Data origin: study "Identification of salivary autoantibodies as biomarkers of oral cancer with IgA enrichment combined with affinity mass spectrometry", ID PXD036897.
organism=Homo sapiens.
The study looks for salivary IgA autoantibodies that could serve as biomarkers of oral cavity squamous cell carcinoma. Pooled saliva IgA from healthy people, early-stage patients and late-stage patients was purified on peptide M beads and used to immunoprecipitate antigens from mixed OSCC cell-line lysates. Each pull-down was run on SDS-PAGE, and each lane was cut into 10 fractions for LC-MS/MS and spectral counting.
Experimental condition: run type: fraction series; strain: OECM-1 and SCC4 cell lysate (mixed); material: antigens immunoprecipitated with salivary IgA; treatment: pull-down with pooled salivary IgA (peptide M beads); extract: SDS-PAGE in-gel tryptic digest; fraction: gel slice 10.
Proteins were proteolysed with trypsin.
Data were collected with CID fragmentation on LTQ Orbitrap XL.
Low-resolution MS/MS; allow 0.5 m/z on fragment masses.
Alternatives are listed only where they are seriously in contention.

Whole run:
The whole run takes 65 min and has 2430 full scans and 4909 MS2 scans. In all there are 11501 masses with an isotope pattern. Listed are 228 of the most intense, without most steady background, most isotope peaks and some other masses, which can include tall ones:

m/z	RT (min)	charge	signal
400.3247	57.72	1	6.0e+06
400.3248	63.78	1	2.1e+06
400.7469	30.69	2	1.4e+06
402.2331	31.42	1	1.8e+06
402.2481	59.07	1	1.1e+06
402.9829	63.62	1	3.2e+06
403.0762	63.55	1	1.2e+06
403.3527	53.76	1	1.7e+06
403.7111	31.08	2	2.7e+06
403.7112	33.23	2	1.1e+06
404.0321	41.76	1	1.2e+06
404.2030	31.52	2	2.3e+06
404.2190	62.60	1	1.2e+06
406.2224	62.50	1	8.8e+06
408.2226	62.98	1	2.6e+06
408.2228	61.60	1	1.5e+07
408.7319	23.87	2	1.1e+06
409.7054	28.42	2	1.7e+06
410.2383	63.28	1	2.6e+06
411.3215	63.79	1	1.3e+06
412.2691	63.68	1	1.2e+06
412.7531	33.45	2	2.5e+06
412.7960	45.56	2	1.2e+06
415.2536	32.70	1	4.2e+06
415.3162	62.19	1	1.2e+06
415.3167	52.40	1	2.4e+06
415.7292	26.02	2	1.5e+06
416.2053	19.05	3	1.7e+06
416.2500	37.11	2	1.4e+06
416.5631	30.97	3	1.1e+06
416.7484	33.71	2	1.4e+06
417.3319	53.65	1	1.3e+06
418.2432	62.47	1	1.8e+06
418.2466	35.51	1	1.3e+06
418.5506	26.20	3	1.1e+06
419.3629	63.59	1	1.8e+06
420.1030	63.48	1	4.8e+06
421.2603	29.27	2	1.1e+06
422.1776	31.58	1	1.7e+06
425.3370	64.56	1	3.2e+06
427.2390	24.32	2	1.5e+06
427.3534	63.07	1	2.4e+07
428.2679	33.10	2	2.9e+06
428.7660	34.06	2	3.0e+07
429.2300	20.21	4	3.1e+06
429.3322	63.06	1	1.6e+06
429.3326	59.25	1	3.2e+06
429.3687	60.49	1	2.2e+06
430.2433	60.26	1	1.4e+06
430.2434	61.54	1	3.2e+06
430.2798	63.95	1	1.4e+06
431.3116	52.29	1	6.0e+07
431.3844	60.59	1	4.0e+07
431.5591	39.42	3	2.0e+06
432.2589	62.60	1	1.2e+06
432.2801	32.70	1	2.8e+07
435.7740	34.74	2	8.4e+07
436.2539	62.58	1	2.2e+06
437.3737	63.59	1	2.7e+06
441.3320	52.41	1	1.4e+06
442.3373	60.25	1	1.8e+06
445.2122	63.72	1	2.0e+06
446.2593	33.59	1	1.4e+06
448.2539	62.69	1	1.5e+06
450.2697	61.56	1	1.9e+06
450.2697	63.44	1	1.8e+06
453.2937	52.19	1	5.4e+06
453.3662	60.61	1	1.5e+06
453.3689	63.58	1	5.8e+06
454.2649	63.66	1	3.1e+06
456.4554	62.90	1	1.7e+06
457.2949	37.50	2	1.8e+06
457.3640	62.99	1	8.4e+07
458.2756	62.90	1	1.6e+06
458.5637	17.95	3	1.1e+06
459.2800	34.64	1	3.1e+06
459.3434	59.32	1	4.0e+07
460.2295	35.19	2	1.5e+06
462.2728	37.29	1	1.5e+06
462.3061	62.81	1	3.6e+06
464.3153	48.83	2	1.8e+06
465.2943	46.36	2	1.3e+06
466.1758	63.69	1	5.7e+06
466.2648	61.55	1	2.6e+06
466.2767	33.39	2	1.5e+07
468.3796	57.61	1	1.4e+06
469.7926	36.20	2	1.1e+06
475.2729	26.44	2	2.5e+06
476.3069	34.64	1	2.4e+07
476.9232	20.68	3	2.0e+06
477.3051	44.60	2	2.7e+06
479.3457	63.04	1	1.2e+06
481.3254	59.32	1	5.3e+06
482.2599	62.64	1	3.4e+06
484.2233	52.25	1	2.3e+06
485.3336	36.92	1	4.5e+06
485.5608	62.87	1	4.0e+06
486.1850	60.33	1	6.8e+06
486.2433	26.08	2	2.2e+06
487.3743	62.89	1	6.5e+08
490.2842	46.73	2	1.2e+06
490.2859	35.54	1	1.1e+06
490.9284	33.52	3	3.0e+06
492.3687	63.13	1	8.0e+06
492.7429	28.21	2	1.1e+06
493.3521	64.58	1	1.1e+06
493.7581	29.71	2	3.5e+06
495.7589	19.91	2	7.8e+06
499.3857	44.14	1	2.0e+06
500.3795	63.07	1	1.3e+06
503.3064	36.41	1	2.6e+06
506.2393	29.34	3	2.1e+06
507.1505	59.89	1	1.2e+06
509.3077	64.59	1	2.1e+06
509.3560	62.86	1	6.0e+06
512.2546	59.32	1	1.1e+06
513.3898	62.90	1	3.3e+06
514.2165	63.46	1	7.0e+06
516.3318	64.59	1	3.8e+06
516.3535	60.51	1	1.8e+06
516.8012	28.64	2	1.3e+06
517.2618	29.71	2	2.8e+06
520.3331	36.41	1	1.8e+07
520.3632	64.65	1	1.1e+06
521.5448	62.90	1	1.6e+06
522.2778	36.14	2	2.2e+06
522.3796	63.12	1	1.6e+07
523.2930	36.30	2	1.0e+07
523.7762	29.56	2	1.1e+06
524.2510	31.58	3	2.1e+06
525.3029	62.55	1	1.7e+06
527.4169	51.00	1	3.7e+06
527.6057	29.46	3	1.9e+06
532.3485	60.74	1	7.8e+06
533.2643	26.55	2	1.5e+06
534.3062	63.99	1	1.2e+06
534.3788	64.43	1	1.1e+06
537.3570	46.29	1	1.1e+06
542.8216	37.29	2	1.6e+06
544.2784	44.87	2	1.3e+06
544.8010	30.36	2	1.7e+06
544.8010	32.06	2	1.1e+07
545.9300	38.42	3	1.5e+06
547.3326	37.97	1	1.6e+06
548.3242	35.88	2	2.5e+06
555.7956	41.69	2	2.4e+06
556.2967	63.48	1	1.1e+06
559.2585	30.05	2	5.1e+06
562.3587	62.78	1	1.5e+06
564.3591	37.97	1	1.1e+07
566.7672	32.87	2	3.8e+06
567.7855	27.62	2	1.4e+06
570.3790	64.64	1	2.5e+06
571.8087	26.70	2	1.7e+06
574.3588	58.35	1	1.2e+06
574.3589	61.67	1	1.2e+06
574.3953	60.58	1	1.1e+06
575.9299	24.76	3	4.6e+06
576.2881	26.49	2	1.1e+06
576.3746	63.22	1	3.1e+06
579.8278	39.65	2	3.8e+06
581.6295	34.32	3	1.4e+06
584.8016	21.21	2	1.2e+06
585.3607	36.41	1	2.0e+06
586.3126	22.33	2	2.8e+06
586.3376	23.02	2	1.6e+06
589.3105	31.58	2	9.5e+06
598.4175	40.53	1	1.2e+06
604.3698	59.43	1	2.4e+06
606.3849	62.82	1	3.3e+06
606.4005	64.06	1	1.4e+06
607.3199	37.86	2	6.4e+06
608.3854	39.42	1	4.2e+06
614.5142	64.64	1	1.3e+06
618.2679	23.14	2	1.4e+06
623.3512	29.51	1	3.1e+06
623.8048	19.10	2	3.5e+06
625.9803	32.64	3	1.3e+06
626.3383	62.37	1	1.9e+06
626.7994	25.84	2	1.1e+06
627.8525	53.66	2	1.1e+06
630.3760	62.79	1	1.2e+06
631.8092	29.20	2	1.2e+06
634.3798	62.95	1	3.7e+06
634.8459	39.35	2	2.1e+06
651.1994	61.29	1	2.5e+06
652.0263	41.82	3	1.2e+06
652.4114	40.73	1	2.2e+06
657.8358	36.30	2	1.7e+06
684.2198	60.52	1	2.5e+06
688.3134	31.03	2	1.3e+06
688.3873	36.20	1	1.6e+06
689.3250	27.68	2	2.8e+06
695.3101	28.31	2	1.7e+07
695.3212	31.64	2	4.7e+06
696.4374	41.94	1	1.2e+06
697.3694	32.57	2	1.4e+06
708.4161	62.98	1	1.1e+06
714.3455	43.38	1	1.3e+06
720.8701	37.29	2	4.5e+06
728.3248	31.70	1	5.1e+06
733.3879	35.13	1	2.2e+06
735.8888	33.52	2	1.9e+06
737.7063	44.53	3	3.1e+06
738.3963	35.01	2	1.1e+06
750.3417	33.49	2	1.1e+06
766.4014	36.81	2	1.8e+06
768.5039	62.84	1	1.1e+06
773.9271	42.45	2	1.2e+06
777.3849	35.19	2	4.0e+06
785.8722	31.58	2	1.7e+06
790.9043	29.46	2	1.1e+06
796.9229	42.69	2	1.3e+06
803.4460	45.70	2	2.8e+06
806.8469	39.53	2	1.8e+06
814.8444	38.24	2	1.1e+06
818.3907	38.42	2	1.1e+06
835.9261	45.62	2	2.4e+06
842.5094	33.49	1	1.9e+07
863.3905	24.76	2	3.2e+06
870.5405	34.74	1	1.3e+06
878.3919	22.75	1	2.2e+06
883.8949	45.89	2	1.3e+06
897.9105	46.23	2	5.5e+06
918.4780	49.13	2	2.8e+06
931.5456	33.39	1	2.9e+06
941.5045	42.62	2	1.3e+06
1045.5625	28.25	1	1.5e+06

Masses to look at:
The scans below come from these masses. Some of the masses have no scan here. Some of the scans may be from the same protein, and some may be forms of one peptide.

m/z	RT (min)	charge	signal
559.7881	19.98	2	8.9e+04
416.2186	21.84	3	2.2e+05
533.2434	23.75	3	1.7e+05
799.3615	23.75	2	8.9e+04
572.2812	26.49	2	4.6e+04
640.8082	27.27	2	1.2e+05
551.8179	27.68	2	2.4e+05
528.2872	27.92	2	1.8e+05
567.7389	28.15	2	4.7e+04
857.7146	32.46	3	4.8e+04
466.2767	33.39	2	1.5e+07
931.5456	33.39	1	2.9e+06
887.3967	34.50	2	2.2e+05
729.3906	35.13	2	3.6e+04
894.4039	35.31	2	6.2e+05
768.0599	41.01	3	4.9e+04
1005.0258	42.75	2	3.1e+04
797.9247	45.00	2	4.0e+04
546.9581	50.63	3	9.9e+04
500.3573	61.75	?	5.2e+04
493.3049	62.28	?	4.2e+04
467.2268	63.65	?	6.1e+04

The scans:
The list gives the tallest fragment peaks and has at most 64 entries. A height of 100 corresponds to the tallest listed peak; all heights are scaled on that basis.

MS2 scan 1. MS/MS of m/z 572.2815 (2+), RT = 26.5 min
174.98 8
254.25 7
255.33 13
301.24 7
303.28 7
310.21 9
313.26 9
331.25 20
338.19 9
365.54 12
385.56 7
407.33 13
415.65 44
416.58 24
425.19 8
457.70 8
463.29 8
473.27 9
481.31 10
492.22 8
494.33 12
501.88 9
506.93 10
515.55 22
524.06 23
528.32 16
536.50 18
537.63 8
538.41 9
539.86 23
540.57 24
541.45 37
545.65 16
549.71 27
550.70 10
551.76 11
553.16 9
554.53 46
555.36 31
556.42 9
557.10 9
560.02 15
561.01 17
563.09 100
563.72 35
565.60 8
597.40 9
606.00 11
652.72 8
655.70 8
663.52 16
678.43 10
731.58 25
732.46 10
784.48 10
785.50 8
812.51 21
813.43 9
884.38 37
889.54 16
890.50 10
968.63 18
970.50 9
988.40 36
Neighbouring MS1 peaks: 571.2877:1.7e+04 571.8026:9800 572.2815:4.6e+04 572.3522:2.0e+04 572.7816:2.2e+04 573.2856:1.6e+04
Potential peptides: no reliable match

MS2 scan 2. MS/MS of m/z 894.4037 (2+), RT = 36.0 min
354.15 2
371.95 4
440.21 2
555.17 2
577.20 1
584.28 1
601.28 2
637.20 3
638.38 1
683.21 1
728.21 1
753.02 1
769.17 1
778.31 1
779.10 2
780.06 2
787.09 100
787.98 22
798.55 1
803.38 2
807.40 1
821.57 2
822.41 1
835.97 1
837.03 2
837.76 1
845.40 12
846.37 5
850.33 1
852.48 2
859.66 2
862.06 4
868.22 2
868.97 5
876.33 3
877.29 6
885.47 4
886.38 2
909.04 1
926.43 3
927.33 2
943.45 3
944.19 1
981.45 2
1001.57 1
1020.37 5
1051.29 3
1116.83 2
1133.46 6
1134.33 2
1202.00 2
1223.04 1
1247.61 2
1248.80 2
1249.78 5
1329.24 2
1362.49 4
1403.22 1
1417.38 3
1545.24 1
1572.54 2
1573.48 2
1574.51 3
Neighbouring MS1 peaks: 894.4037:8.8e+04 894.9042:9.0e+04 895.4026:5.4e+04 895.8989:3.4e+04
Potential peptides: {"SQPNLDNC[+71.0371]PFNDQPK": "90%"}
Source protein: Cystatin-D (CST5, P28325)
What each peak is:
m/z 787.09: y(13)++
m/z 845.40: y(7)
m/z 1133.46: y(9)
m/z 846.37: y(7) isotope
m/z 885.47: precursor-H2O++
m/z 943.45: b(8)
m/z 926.43: b(8)-NH3
m/z 637.20: b(6)-H2O
m/z 1572.54: y(13)
m/z 1573.48: y(13) isotope
m/z 927.33: b(8)-NH3 isotope
m/z 1134.33: y(9) isotope

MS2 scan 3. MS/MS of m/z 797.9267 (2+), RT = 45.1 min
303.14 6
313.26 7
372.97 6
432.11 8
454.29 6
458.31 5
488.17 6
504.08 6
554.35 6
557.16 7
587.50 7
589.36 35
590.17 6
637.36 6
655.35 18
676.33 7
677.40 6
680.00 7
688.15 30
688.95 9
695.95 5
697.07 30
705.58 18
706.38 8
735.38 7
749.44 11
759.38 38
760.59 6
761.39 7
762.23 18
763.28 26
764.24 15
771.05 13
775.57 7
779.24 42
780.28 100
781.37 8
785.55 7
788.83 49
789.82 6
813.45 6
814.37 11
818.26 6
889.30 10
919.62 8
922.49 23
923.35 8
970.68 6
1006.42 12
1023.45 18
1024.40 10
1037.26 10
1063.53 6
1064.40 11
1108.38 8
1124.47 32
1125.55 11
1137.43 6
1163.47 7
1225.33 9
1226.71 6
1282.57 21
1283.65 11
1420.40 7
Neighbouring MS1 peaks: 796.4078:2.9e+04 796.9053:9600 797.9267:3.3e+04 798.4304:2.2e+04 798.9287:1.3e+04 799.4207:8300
Potential peptides: {"PSQGTTTYAVTSILR": "99%"}
Source protein: Immunoglobulin heavy constant alpha 2 (IGHA2, P01877) (or a close relative)
What each peak is:
m/z 788.83: precursor-H2O++
m/z 759.38: y(7)
m/z 589.36: y(5)
m/z 1124.47: y(10)
m/z 697.07: y(13)-H2O++
m/z 922.49: y(8)
m/z 1282.57: y(12)
m/z 1023.45: y(9)
m/z 655.35: b(7)-H2O
m/z 1006.42: b(10)
m/z 1283.65: y(12) isotope
m/z 749.44: y(14)++
m/z 1125.55: y(10) isotope
m/z 889.30: b(9)-H2O
m/z 1024.40: y(9) isotope
m/z 923.35: y(8) isotope
m/z 590.17: y(5) isotope
m/z 818.26: b(8)-H2O
m/z 488.17: y(4)

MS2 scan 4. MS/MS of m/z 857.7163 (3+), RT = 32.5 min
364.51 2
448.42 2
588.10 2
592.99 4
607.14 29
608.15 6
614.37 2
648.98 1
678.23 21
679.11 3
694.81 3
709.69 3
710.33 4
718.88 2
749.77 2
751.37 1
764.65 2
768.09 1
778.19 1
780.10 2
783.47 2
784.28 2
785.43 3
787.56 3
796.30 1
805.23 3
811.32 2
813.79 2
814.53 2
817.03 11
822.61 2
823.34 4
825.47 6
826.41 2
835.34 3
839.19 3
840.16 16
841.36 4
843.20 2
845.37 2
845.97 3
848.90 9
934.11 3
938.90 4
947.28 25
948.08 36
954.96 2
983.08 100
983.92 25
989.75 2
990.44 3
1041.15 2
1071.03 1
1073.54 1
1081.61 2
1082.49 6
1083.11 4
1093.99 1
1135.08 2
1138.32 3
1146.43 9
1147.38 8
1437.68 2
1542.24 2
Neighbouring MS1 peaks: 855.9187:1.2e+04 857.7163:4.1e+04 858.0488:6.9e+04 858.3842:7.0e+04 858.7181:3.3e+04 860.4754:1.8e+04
Potential peptides: {"SYSC[+57.0215]QVTHEGSTVEKTVAPTEC[+71.0371]S": "40%"}
Source protein: Immunoglobulin lambda-1 light chain (P0DOX8) (or a close relative), if the peptide is right
What each peak is:
m/z 983.08: b(18)++
m/z 607.14: y(5)
m/z 947.28: b(17)++
m/z 678.23: y(6)
m/z 817.03: b(22)-H2O+++ or b(22)-NH3+++
m/z 1146.43: b(21)++
m/z 679.11: y(6) isotope
m/z 718.88: b(13)++

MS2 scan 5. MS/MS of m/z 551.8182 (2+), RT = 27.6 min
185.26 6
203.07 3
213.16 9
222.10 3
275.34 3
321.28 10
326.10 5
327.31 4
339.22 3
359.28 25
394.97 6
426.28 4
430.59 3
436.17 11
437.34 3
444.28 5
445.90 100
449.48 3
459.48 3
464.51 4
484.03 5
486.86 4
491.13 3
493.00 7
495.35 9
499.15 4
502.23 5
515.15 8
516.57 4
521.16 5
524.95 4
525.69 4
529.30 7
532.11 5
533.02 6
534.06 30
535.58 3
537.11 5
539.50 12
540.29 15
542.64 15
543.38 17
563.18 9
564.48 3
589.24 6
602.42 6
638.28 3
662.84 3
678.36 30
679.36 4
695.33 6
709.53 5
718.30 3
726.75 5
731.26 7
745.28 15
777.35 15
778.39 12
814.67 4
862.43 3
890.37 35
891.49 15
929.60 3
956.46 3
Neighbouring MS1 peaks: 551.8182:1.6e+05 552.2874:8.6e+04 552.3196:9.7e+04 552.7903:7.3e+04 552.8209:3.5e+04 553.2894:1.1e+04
Potential peptides: {"IVLVDNKC[+71.0371]K": "90%"}
Source protein: Immunoglobulin J chain (JCHAIN, P01591)
What each peak is:
m/z 445.90: y(7)++
m/z 890.37: y(7)
m/z 678.36: y(5)
m/z 777.35: y(6)
m/z 542.64: precursor-H2O++
m/z 540.29: b(5)
m/z 891.49: y(7) isotope
m/z 321.28: y(2)
m/z 563.18: y(4)
m/z 495.35: y(8)++
m/z 213.16: b(2)
m/z 185.26: a(2)
m/z 326.10: b(3)
m/z 679.36: y(5) isotope
m/z 956.46: b(8)

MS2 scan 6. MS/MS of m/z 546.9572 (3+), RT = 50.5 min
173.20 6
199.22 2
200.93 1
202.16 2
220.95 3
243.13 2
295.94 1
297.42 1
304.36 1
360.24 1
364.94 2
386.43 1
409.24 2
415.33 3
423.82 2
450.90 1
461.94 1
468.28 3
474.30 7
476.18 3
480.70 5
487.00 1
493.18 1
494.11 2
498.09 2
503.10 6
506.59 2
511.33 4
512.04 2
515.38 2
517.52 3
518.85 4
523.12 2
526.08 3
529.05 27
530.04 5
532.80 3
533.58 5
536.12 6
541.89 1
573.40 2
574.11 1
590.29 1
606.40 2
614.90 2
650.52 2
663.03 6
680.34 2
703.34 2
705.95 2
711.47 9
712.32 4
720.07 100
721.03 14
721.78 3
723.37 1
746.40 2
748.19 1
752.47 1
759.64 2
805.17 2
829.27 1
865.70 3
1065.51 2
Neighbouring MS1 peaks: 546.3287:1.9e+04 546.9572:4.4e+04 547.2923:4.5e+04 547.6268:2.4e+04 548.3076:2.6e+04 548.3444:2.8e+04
Potential peptides: no confident match

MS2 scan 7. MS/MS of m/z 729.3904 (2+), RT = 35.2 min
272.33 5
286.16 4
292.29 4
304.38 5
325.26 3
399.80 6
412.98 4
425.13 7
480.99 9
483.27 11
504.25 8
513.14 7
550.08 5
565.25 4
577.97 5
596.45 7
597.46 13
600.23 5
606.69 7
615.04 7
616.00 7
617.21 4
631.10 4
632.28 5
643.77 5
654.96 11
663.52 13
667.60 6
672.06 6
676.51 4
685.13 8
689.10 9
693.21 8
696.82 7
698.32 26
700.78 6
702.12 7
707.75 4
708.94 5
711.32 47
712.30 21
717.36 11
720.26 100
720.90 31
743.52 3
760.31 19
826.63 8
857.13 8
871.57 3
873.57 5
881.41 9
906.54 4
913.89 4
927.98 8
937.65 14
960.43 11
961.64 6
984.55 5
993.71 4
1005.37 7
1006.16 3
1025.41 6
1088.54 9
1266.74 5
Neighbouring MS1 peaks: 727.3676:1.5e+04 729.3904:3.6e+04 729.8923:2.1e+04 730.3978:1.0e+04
Potential peptides: {"QQIQSIQQSIER": "80%"}
Source protein: NHP2-like protein 1 (SNU13, P55769), if the peptide is right
What each peak is:
m/z 720.26: precursor-H2O++
m/z 698.32: b(6)
m/z 760.31: y(6)
m/z 960.43: y(8)
m/z 480.99: y(8)++
m/z 1088.54: y(9)
m/z 504.25: y(4)
m/z 632.28: y(5)
m/z 873.57: y(7)
m/z 286.16: y(2)-H2O

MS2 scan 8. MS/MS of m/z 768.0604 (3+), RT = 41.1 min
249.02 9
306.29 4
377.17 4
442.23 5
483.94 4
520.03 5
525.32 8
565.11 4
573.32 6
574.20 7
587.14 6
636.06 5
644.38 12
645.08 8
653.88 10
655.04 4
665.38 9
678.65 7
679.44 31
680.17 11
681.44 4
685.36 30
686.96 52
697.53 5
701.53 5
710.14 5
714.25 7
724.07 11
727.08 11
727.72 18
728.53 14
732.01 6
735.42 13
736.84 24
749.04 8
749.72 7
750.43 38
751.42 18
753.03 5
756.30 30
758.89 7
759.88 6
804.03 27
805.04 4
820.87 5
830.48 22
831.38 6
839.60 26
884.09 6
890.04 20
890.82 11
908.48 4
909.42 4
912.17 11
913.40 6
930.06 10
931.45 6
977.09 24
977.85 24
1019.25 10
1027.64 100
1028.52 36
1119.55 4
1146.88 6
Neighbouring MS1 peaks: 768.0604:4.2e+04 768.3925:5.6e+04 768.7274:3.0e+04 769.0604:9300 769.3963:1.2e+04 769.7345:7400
Potential peptides: {"TFTC[+71.0371]TAAYPESKTPLTATLSK": "90%"}
Source protein: Immunoglobulin heavy constant alpha 1 (IGHA1, P01876)
What each peak is:
m/z 1027.64: y(19)++
m/z 686.96: y(13)++
m/z 685.36: y(19)+++
m/z 804.03: y(15)++
m/z 839.60: y(16)++
m/z 736.84: b(13)++
m/z 977.09: y(18)++
m/z 830.48: y(8)
m/z 890.04: y(17)++
m/z 249.02: b(2)
m/z 931.45: y(9)
m/z 831.38: y(8) isotope

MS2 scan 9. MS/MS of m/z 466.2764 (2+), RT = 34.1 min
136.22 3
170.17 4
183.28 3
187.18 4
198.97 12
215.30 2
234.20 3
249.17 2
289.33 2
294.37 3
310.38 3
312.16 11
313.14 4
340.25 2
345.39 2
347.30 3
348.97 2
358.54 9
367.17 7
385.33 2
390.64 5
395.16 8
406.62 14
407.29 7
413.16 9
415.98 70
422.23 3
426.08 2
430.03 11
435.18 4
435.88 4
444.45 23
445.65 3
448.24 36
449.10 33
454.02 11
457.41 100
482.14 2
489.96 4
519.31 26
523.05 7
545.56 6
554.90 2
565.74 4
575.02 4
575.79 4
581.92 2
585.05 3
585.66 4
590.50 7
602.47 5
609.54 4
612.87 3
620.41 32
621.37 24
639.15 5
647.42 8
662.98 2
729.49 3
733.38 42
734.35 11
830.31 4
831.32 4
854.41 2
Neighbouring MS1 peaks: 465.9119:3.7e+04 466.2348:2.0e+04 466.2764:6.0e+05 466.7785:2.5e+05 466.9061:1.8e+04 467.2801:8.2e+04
Potential peptides: {"TPLTATLSK": "99%"}
Source protein: Immunoglobulin heavy constant alpha 1 (IGHA1, P01876)
What each peak is:
m/z 457.41: precursor-H2O++
m/z 415.98: y(8)++
m/z 733.38: y(7)
m/z 448.24: y(4)
m/z 620.41: y(6)
m/z 519.31: y(5)
m/z 198.97: b(2)
m/z 312.16: b(3)
m/z 734.35: y(7) isotope
m/z 413.16: b(4)
m/z 395.16: b(4)-H2O
m/z 347.30: y(3)
m/z 234.20: y(2)

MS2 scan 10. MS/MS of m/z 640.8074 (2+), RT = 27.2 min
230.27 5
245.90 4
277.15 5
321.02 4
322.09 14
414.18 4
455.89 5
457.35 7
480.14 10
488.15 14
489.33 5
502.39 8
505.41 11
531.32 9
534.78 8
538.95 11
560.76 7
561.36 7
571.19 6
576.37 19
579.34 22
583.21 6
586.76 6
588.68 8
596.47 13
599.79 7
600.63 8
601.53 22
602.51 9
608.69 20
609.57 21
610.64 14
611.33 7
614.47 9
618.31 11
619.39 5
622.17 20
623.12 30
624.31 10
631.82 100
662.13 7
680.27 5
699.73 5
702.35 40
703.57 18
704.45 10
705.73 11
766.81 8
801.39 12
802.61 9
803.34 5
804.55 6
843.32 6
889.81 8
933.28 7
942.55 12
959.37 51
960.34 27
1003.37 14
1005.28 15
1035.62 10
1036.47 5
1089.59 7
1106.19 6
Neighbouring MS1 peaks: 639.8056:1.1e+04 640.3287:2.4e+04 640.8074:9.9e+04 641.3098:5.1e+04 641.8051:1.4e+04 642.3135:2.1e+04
Potential peptides: {"C[+71.0371]M[+15.9949]GTVTLNQAR": "90%"}
Source protein: Cathelicidin antimicrobial peptide (CAMP, P49913)
What each peak is:
m/z 631.82: precursor-H2O++
m/z 959.37: y(9)
m/z 702.35: y(6)
m/z 960.34: y(9) isotope
m/z 601.53: y(5)
m/z 579.34: b(5)
m/z 488.15: y(4)
m/z 322.09: b(2)
m/z 801.39: y(7)
m/z 942.55: y(9)-NH3
m/z 1035.62: b(9)
m/z 480.14: b(4)
m/z 602.51: y(5) isotope
m/z 662.13: b(6)-H2O
m/z 561.36: b(5)-H2O
m/z 489.33: y(4) isotope
m/z 1036.47: b(9) isotope
m/z 680.27: b(6)

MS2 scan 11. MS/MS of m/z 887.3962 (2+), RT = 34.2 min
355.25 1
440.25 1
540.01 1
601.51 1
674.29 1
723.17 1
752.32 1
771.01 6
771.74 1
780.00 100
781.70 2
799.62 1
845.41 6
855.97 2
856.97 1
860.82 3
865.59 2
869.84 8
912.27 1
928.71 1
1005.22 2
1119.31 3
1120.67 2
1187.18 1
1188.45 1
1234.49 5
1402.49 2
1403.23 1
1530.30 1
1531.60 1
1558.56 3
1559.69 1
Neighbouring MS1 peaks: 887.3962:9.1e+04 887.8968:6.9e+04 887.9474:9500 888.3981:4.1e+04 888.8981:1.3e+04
Relative to scan 2, this peptide measures about 14.01 Da lighter. Recurring here: scan 2's y(7). Moved by the same mass, divided by the ion's charge: scan 2's y(9) to 1119.31, y(13) to 1558.56, y(13)++ to 780.00.
Potential peptides: {"SQPNLDNC[+57.0215]PFNDQPK": "99%"}
Source protein: Cystatin-D (CST5, P28325)
What each peak is:
m/z 780.00: y(13)++
m/z 845.41: y(7)
m/z 771.01: y(13)-H2O++
m/z 1234.49: y(10)
m/z 1119.31: y(9)
m/z 1558.56: y(13)
m/z 1402.49: b(12)
m/z 1559.69: y(13) isotope

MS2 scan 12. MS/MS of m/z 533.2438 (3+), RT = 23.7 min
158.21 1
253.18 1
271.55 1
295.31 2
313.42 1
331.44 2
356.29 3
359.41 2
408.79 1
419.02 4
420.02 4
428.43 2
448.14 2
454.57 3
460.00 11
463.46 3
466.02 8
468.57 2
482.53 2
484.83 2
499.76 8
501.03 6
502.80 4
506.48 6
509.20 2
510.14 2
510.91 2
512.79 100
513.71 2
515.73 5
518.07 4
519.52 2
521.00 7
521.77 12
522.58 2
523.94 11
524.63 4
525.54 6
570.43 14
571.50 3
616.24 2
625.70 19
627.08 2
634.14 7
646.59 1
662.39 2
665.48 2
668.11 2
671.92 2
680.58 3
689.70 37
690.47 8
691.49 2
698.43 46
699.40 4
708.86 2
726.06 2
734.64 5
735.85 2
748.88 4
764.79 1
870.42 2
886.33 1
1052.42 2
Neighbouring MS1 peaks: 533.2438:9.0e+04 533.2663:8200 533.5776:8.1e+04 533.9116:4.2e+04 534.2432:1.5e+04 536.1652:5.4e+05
Potential peptides: {"TTQQSPEDC[+71.0371]DFKK": "70%"}
Source protein: Cathelicidin antimicrobial peptide (CAMP, P49913), if the peptide is right
What each peak is:
m/z 698.43: y(11)++
m/z 689.70: y(11)-H2O++ or y(11)-NH3++
m/z 625.70: y(10)-H2O++ or y(10)-NH3++
m/z 570.43: y(9)++
m/z 460.00: y(11)-H2O+++
m/z 466.02: y(11)+++
m/z 499.76: y(12)+++
m/z 634.14: y(10)++
m/z 748.88: y(12)++
m/z 356.29: y(5)++

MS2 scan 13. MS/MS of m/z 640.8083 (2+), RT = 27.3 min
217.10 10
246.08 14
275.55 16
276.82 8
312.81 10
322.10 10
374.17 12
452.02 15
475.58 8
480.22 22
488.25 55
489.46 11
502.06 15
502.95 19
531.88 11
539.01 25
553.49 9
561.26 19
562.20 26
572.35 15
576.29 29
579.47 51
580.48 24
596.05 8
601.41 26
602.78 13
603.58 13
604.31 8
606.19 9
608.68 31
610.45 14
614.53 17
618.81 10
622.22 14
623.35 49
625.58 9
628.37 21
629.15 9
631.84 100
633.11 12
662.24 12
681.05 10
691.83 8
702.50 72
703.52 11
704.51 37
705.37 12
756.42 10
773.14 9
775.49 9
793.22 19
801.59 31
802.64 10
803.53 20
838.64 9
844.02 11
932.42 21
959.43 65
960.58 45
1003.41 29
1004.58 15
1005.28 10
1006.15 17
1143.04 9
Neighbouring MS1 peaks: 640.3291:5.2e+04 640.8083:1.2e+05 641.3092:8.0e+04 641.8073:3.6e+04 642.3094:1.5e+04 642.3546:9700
The same precursor as scan 10 and at about the same time. Recurring here: scan 10's b(2), b(4), b(5), y(4), y(5), y(6), y(7) and y(9).
Potential peptides: {"C[+71.0371]M[+15.9949]GTVTLNQAR": "90%"}
Source protein: Cathelicidin antimicrobial peptide (CAMP, P49913)
What each peak is:
m/z 631.84: precursor-H2O++
m/z 702.50: y(6)
m/z 959.43: y(9)
m/z 488.25: y(4)
m/z 579.47: b(5)
m/z 960.58: y(9) isotope
m/z 801.59: y(7)
m/z 601.41: y(5)
m/z 580.48: b(5) isotope
m/z 480.22: b(4)
m/z 561.26: b(5)-H2O
m/z 793.22: b(7)
m/z 452.02: y(8)++ or a(4)
m/z 246.08: y(2)
m/z 374.17: y(3)
m/z 662.24: b(6)-H2O
m/z 703.52: y(6) isotope
m/z 322.10: b(2)
m/z 802.64: y(7) isotope
m/z 775.49: b(7)-H2O

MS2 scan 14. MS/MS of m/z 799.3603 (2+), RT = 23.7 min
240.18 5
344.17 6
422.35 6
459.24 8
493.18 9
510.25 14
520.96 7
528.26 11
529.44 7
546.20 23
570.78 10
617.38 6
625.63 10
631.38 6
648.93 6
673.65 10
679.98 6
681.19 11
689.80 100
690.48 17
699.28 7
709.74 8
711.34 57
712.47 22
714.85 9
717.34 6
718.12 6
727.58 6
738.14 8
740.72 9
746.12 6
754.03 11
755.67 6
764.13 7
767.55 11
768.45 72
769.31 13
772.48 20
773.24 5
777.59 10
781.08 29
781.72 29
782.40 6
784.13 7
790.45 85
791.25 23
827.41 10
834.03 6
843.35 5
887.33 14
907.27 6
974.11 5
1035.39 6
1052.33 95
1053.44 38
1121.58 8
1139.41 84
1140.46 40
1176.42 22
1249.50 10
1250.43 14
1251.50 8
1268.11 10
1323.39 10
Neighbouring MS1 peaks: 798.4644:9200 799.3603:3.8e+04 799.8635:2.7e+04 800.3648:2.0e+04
Potential peptides: {"TTQQSPEDC[+71.0371]DFKK": "75%"}
Source protein: Cathelicidin antimicrobial peptide (CAMP, P49913), if the peptide is right
What each peak is:
m/z 1052.33: y(8)
m/z 790.45: precursor-H2O++
m/z 1139.41: y(9)
m/z 711.34: y(5)
m/z 1140.46: y(9) isotope
m/z 1053.44: y(8) isotope
m/z 546.20: b(5)
m/z 712.47: y(5) isotope
m/z 1176.42: b(10)
m/z 887.33: b(8)
m/z 1250.43: y(10)-NH3
m/z 528.26: b(5)-H2O
m/z 1323.39: b(11)
m/z 1249.50: y(10)-H2O
m/z 1251.50: y(10)-NH3 isotope
m/z 459.24: b(4)
m/z 1121.58: y(9)-H2O
m/z 422.35: y(3)
m/z 1035.39: y(8)-NH3

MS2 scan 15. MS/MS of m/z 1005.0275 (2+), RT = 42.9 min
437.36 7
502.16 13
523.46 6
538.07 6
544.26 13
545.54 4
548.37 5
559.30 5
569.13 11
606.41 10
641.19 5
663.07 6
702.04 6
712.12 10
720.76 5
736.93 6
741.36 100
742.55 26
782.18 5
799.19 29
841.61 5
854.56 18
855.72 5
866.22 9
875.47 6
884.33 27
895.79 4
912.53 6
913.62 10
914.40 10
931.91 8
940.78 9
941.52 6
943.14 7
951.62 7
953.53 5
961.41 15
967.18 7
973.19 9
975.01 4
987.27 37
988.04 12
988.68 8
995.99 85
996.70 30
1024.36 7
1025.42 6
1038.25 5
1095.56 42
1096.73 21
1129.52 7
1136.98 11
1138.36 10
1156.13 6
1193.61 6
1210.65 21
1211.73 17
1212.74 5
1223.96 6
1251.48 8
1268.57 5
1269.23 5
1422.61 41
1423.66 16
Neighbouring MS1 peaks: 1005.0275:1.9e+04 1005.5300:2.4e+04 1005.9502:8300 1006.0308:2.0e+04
Potential peptides: {"ELGIC[+71.0371]PDDAAVIPIKNNR": "70%"}
Source protein: Prolactin-inducible protein (PIP, P12273), if the peptide is right
What each peak is:
m/z 741.36: y(6)
m/z 995.99: precursor-H2O++
m/z 1095.56: y(10)
m/z 1422.61: y(13)
m/z 799.19: b(7)
m/z 884.33: y(16)++
m/z 742.55: y(6) isotope
m/z 1096.73: y(10) isotope
m/z 1210.65: y(11)
m/z 854.56: y(7)
m/z 1211.73: y(11) isotope
m/z 1423.66: y(13) isotope
m/z 569.13: b(5)-H2O
m/z 712.12: y(13)++
m/z 940.78: y(17)++
m/z 1193.61: y(11)-NH3
m/z 855.72: y(7) isotope
m/z 1038.25: b(10)-H2O
m/z 548.37: y(10)++
m/z 1268.57: b(12)
m/z 953.53: y(8)
m/z 559.30: a(5)

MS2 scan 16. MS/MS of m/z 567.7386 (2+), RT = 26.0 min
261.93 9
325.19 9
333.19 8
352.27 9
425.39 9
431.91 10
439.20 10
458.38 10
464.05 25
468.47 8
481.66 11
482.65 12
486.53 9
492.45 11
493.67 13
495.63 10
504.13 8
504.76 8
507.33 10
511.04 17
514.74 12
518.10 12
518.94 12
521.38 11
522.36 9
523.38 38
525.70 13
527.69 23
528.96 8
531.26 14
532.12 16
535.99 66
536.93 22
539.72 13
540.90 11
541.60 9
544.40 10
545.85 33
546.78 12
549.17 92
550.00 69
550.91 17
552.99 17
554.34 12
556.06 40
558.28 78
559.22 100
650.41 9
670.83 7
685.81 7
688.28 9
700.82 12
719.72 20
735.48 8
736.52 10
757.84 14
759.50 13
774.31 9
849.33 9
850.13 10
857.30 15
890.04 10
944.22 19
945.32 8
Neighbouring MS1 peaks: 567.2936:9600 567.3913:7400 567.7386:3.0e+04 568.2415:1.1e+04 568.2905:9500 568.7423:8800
Potential peptides: unknown

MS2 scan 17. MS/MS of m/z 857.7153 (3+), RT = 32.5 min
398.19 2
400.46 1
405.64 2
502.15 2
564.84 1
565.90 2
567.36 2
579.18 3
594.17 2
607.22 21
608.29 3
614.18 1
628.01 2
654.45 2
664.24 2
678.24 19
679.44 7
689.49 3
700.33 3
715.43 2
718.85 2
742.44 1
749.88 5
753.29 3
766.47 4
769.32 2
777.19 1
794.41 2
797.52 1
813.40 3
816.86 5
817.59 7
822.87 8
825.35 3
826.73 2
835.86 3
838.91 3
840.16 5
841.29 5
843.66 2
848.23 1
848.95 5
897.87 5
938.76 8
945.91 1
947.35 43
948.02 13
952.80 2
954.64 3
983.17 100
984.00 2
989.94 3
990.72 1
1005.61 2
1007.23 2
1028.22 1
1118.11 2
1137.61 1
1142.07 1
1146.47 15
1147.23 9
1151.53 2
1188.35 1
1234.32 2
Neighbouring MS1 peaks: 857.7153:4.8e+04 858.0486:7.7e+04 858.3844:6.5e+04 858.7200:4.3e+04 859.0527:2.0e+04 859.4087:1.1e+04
Potential peptides: {"SYSC[+57.0215]QVTHEGSTVEKTVAPTEC[+71.0371]S": "40%"}
Source protein: Immunoglobulin lambda-1 light chain (P0DOX8) (or a close relative), if the peptide is right
What each peak is:
m/z 983.17: b(18)++
m/z 947.35: b(17)++
m/z 607.22: y(5)
m/z 678.24: y(6)
m/z 1146.47: b(21)++
m/z 897.87: b(16)++

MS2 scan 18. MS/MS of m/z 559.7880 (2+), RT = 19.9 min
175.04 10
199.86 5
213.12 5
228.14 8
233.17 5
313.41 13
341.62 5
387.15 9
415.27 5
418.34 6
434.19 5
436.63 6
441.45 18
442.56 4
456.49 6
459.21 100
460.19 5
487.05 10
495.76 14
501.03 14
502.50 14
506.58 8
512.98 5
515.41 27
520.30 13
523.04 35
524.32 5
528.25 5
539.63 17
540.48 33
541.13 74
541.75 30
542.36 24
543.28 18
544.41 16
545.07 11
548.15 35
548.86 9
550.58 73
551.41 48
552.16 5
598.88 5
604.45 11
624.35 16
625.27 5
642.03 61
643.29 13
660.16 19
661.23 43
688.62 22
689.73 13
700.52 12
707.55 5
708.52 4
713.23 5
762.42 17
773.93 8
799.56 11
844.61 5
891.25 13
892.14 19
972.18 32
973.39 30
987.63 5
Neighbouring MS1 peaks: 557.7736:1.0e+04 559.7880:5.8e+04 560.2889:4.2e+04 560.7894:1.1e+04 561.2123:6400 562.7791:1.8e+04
Potential peptides: not identified

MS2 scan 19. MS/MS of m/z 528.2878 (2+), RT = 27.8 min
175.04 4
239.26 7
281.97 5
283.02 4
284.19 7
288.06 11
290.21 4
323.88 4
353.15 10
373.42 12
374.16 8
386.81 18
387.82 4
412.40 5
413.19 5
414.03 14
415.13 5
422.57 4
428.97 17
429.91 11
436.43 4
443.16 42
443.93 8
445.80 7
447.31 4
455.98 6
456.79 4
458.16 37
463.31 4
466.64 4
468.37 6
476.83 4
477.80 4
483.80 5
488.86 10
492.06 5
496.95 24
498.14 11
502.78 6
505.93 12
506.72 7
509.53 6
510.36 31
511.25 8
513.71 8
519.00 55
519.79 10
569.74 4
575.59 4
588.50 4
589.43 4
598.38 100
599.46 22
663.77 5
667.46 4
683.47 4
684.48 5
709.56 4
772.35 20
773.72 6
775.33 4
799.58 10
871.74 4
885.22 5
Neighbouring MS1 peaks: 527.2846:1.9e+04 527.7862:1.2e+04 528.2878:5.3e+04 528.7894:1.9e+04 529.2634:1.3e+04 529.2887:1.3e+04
Potential peptides: {"AVLC[+71.0371]PQPTR": "90%"}
Source protein: Ras-related C3 botulinum toxin substrate 2 (RAC2, P15153)
What each peak is:
m/z 598.38: y(5)
m/z 519.00: precursor-H2O++
m/z 443.16: y(7)++
m/z 458.16: b(4)
m/z 599.46: y(5) isotope
m/z 772.35: y(6)
m/z 386.81: y(6)++
m/z 373.42: y(3)
m/z 284.19: b(3)
m/z 683.47: b(6)
m/z 175.04: y(1)

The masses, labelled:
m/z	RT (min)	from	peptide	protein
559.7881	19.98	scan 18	unlabelled	-
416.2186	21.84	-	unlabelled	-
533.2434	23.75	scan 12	TTQQSPEDC[+71.0371]DFKK (uncertain)	CAMP, if the peptide is right
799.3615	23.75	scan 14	TTQQSPEDC[+71.0371]DFKK (uncertain)	CAMP, if the peptide is right
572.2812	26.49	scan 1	unlabelled	-
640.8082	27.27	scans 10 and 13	C[+71.0371]M[+15.9949]GTVTLNQAR	CAMP
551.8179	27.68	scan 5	IVLVDNKC[+71.0371]K	JCHAIN
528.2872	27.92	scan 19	AVLC[+71.0371]PQPTR	RAC2
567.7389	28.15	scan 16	unlabelled	-
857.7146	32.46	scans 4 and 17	SYSC[+57.0215]QVTHEGSTVEKTVAPTEC[+71.0371]S (only a guess)	Immunoglobulin lambda-1 light chain (P0DOX8) (or a close relative), if the peptide is right
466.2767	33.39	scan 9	TPLTATLSK	IGHA1
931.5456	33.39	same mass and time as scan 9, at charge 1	TPLTATLSK	IGHA1
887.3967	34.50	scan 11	SQPNLDNC[+57.0215]PFNDQPK	CST5
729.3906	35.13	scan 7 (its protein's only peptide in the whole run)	QQIQSIQQSIER (uncertain)	SNU13, if the peptide is right (rests on one peptide)
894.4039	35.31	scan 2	SQPNLDNC[+71.0371]PFNDQPK	CST5
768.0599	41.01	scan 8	TFTC[+71.0371]TAAYPESKTPLTATLSK	IGHA1
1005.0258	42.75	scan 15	ELGIC[+71.0371]PDDAAVIPIKNNR (uncertain)	PIP, if the peptide is right
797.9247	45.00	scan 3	PSQGTTTYAVTSILR	IGHA2 (or a close relative)
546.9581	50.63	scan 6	unlabelled	-
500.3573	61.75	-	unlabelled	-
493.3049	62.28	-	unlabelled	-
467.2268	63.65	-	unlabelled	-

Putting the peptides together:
- Scans 8 and 9: 2 peptides of Immunoglobulin heavy constant alpha 1 (IGHA1, P01876). These scans cover residues 201-221 of its 398 residues.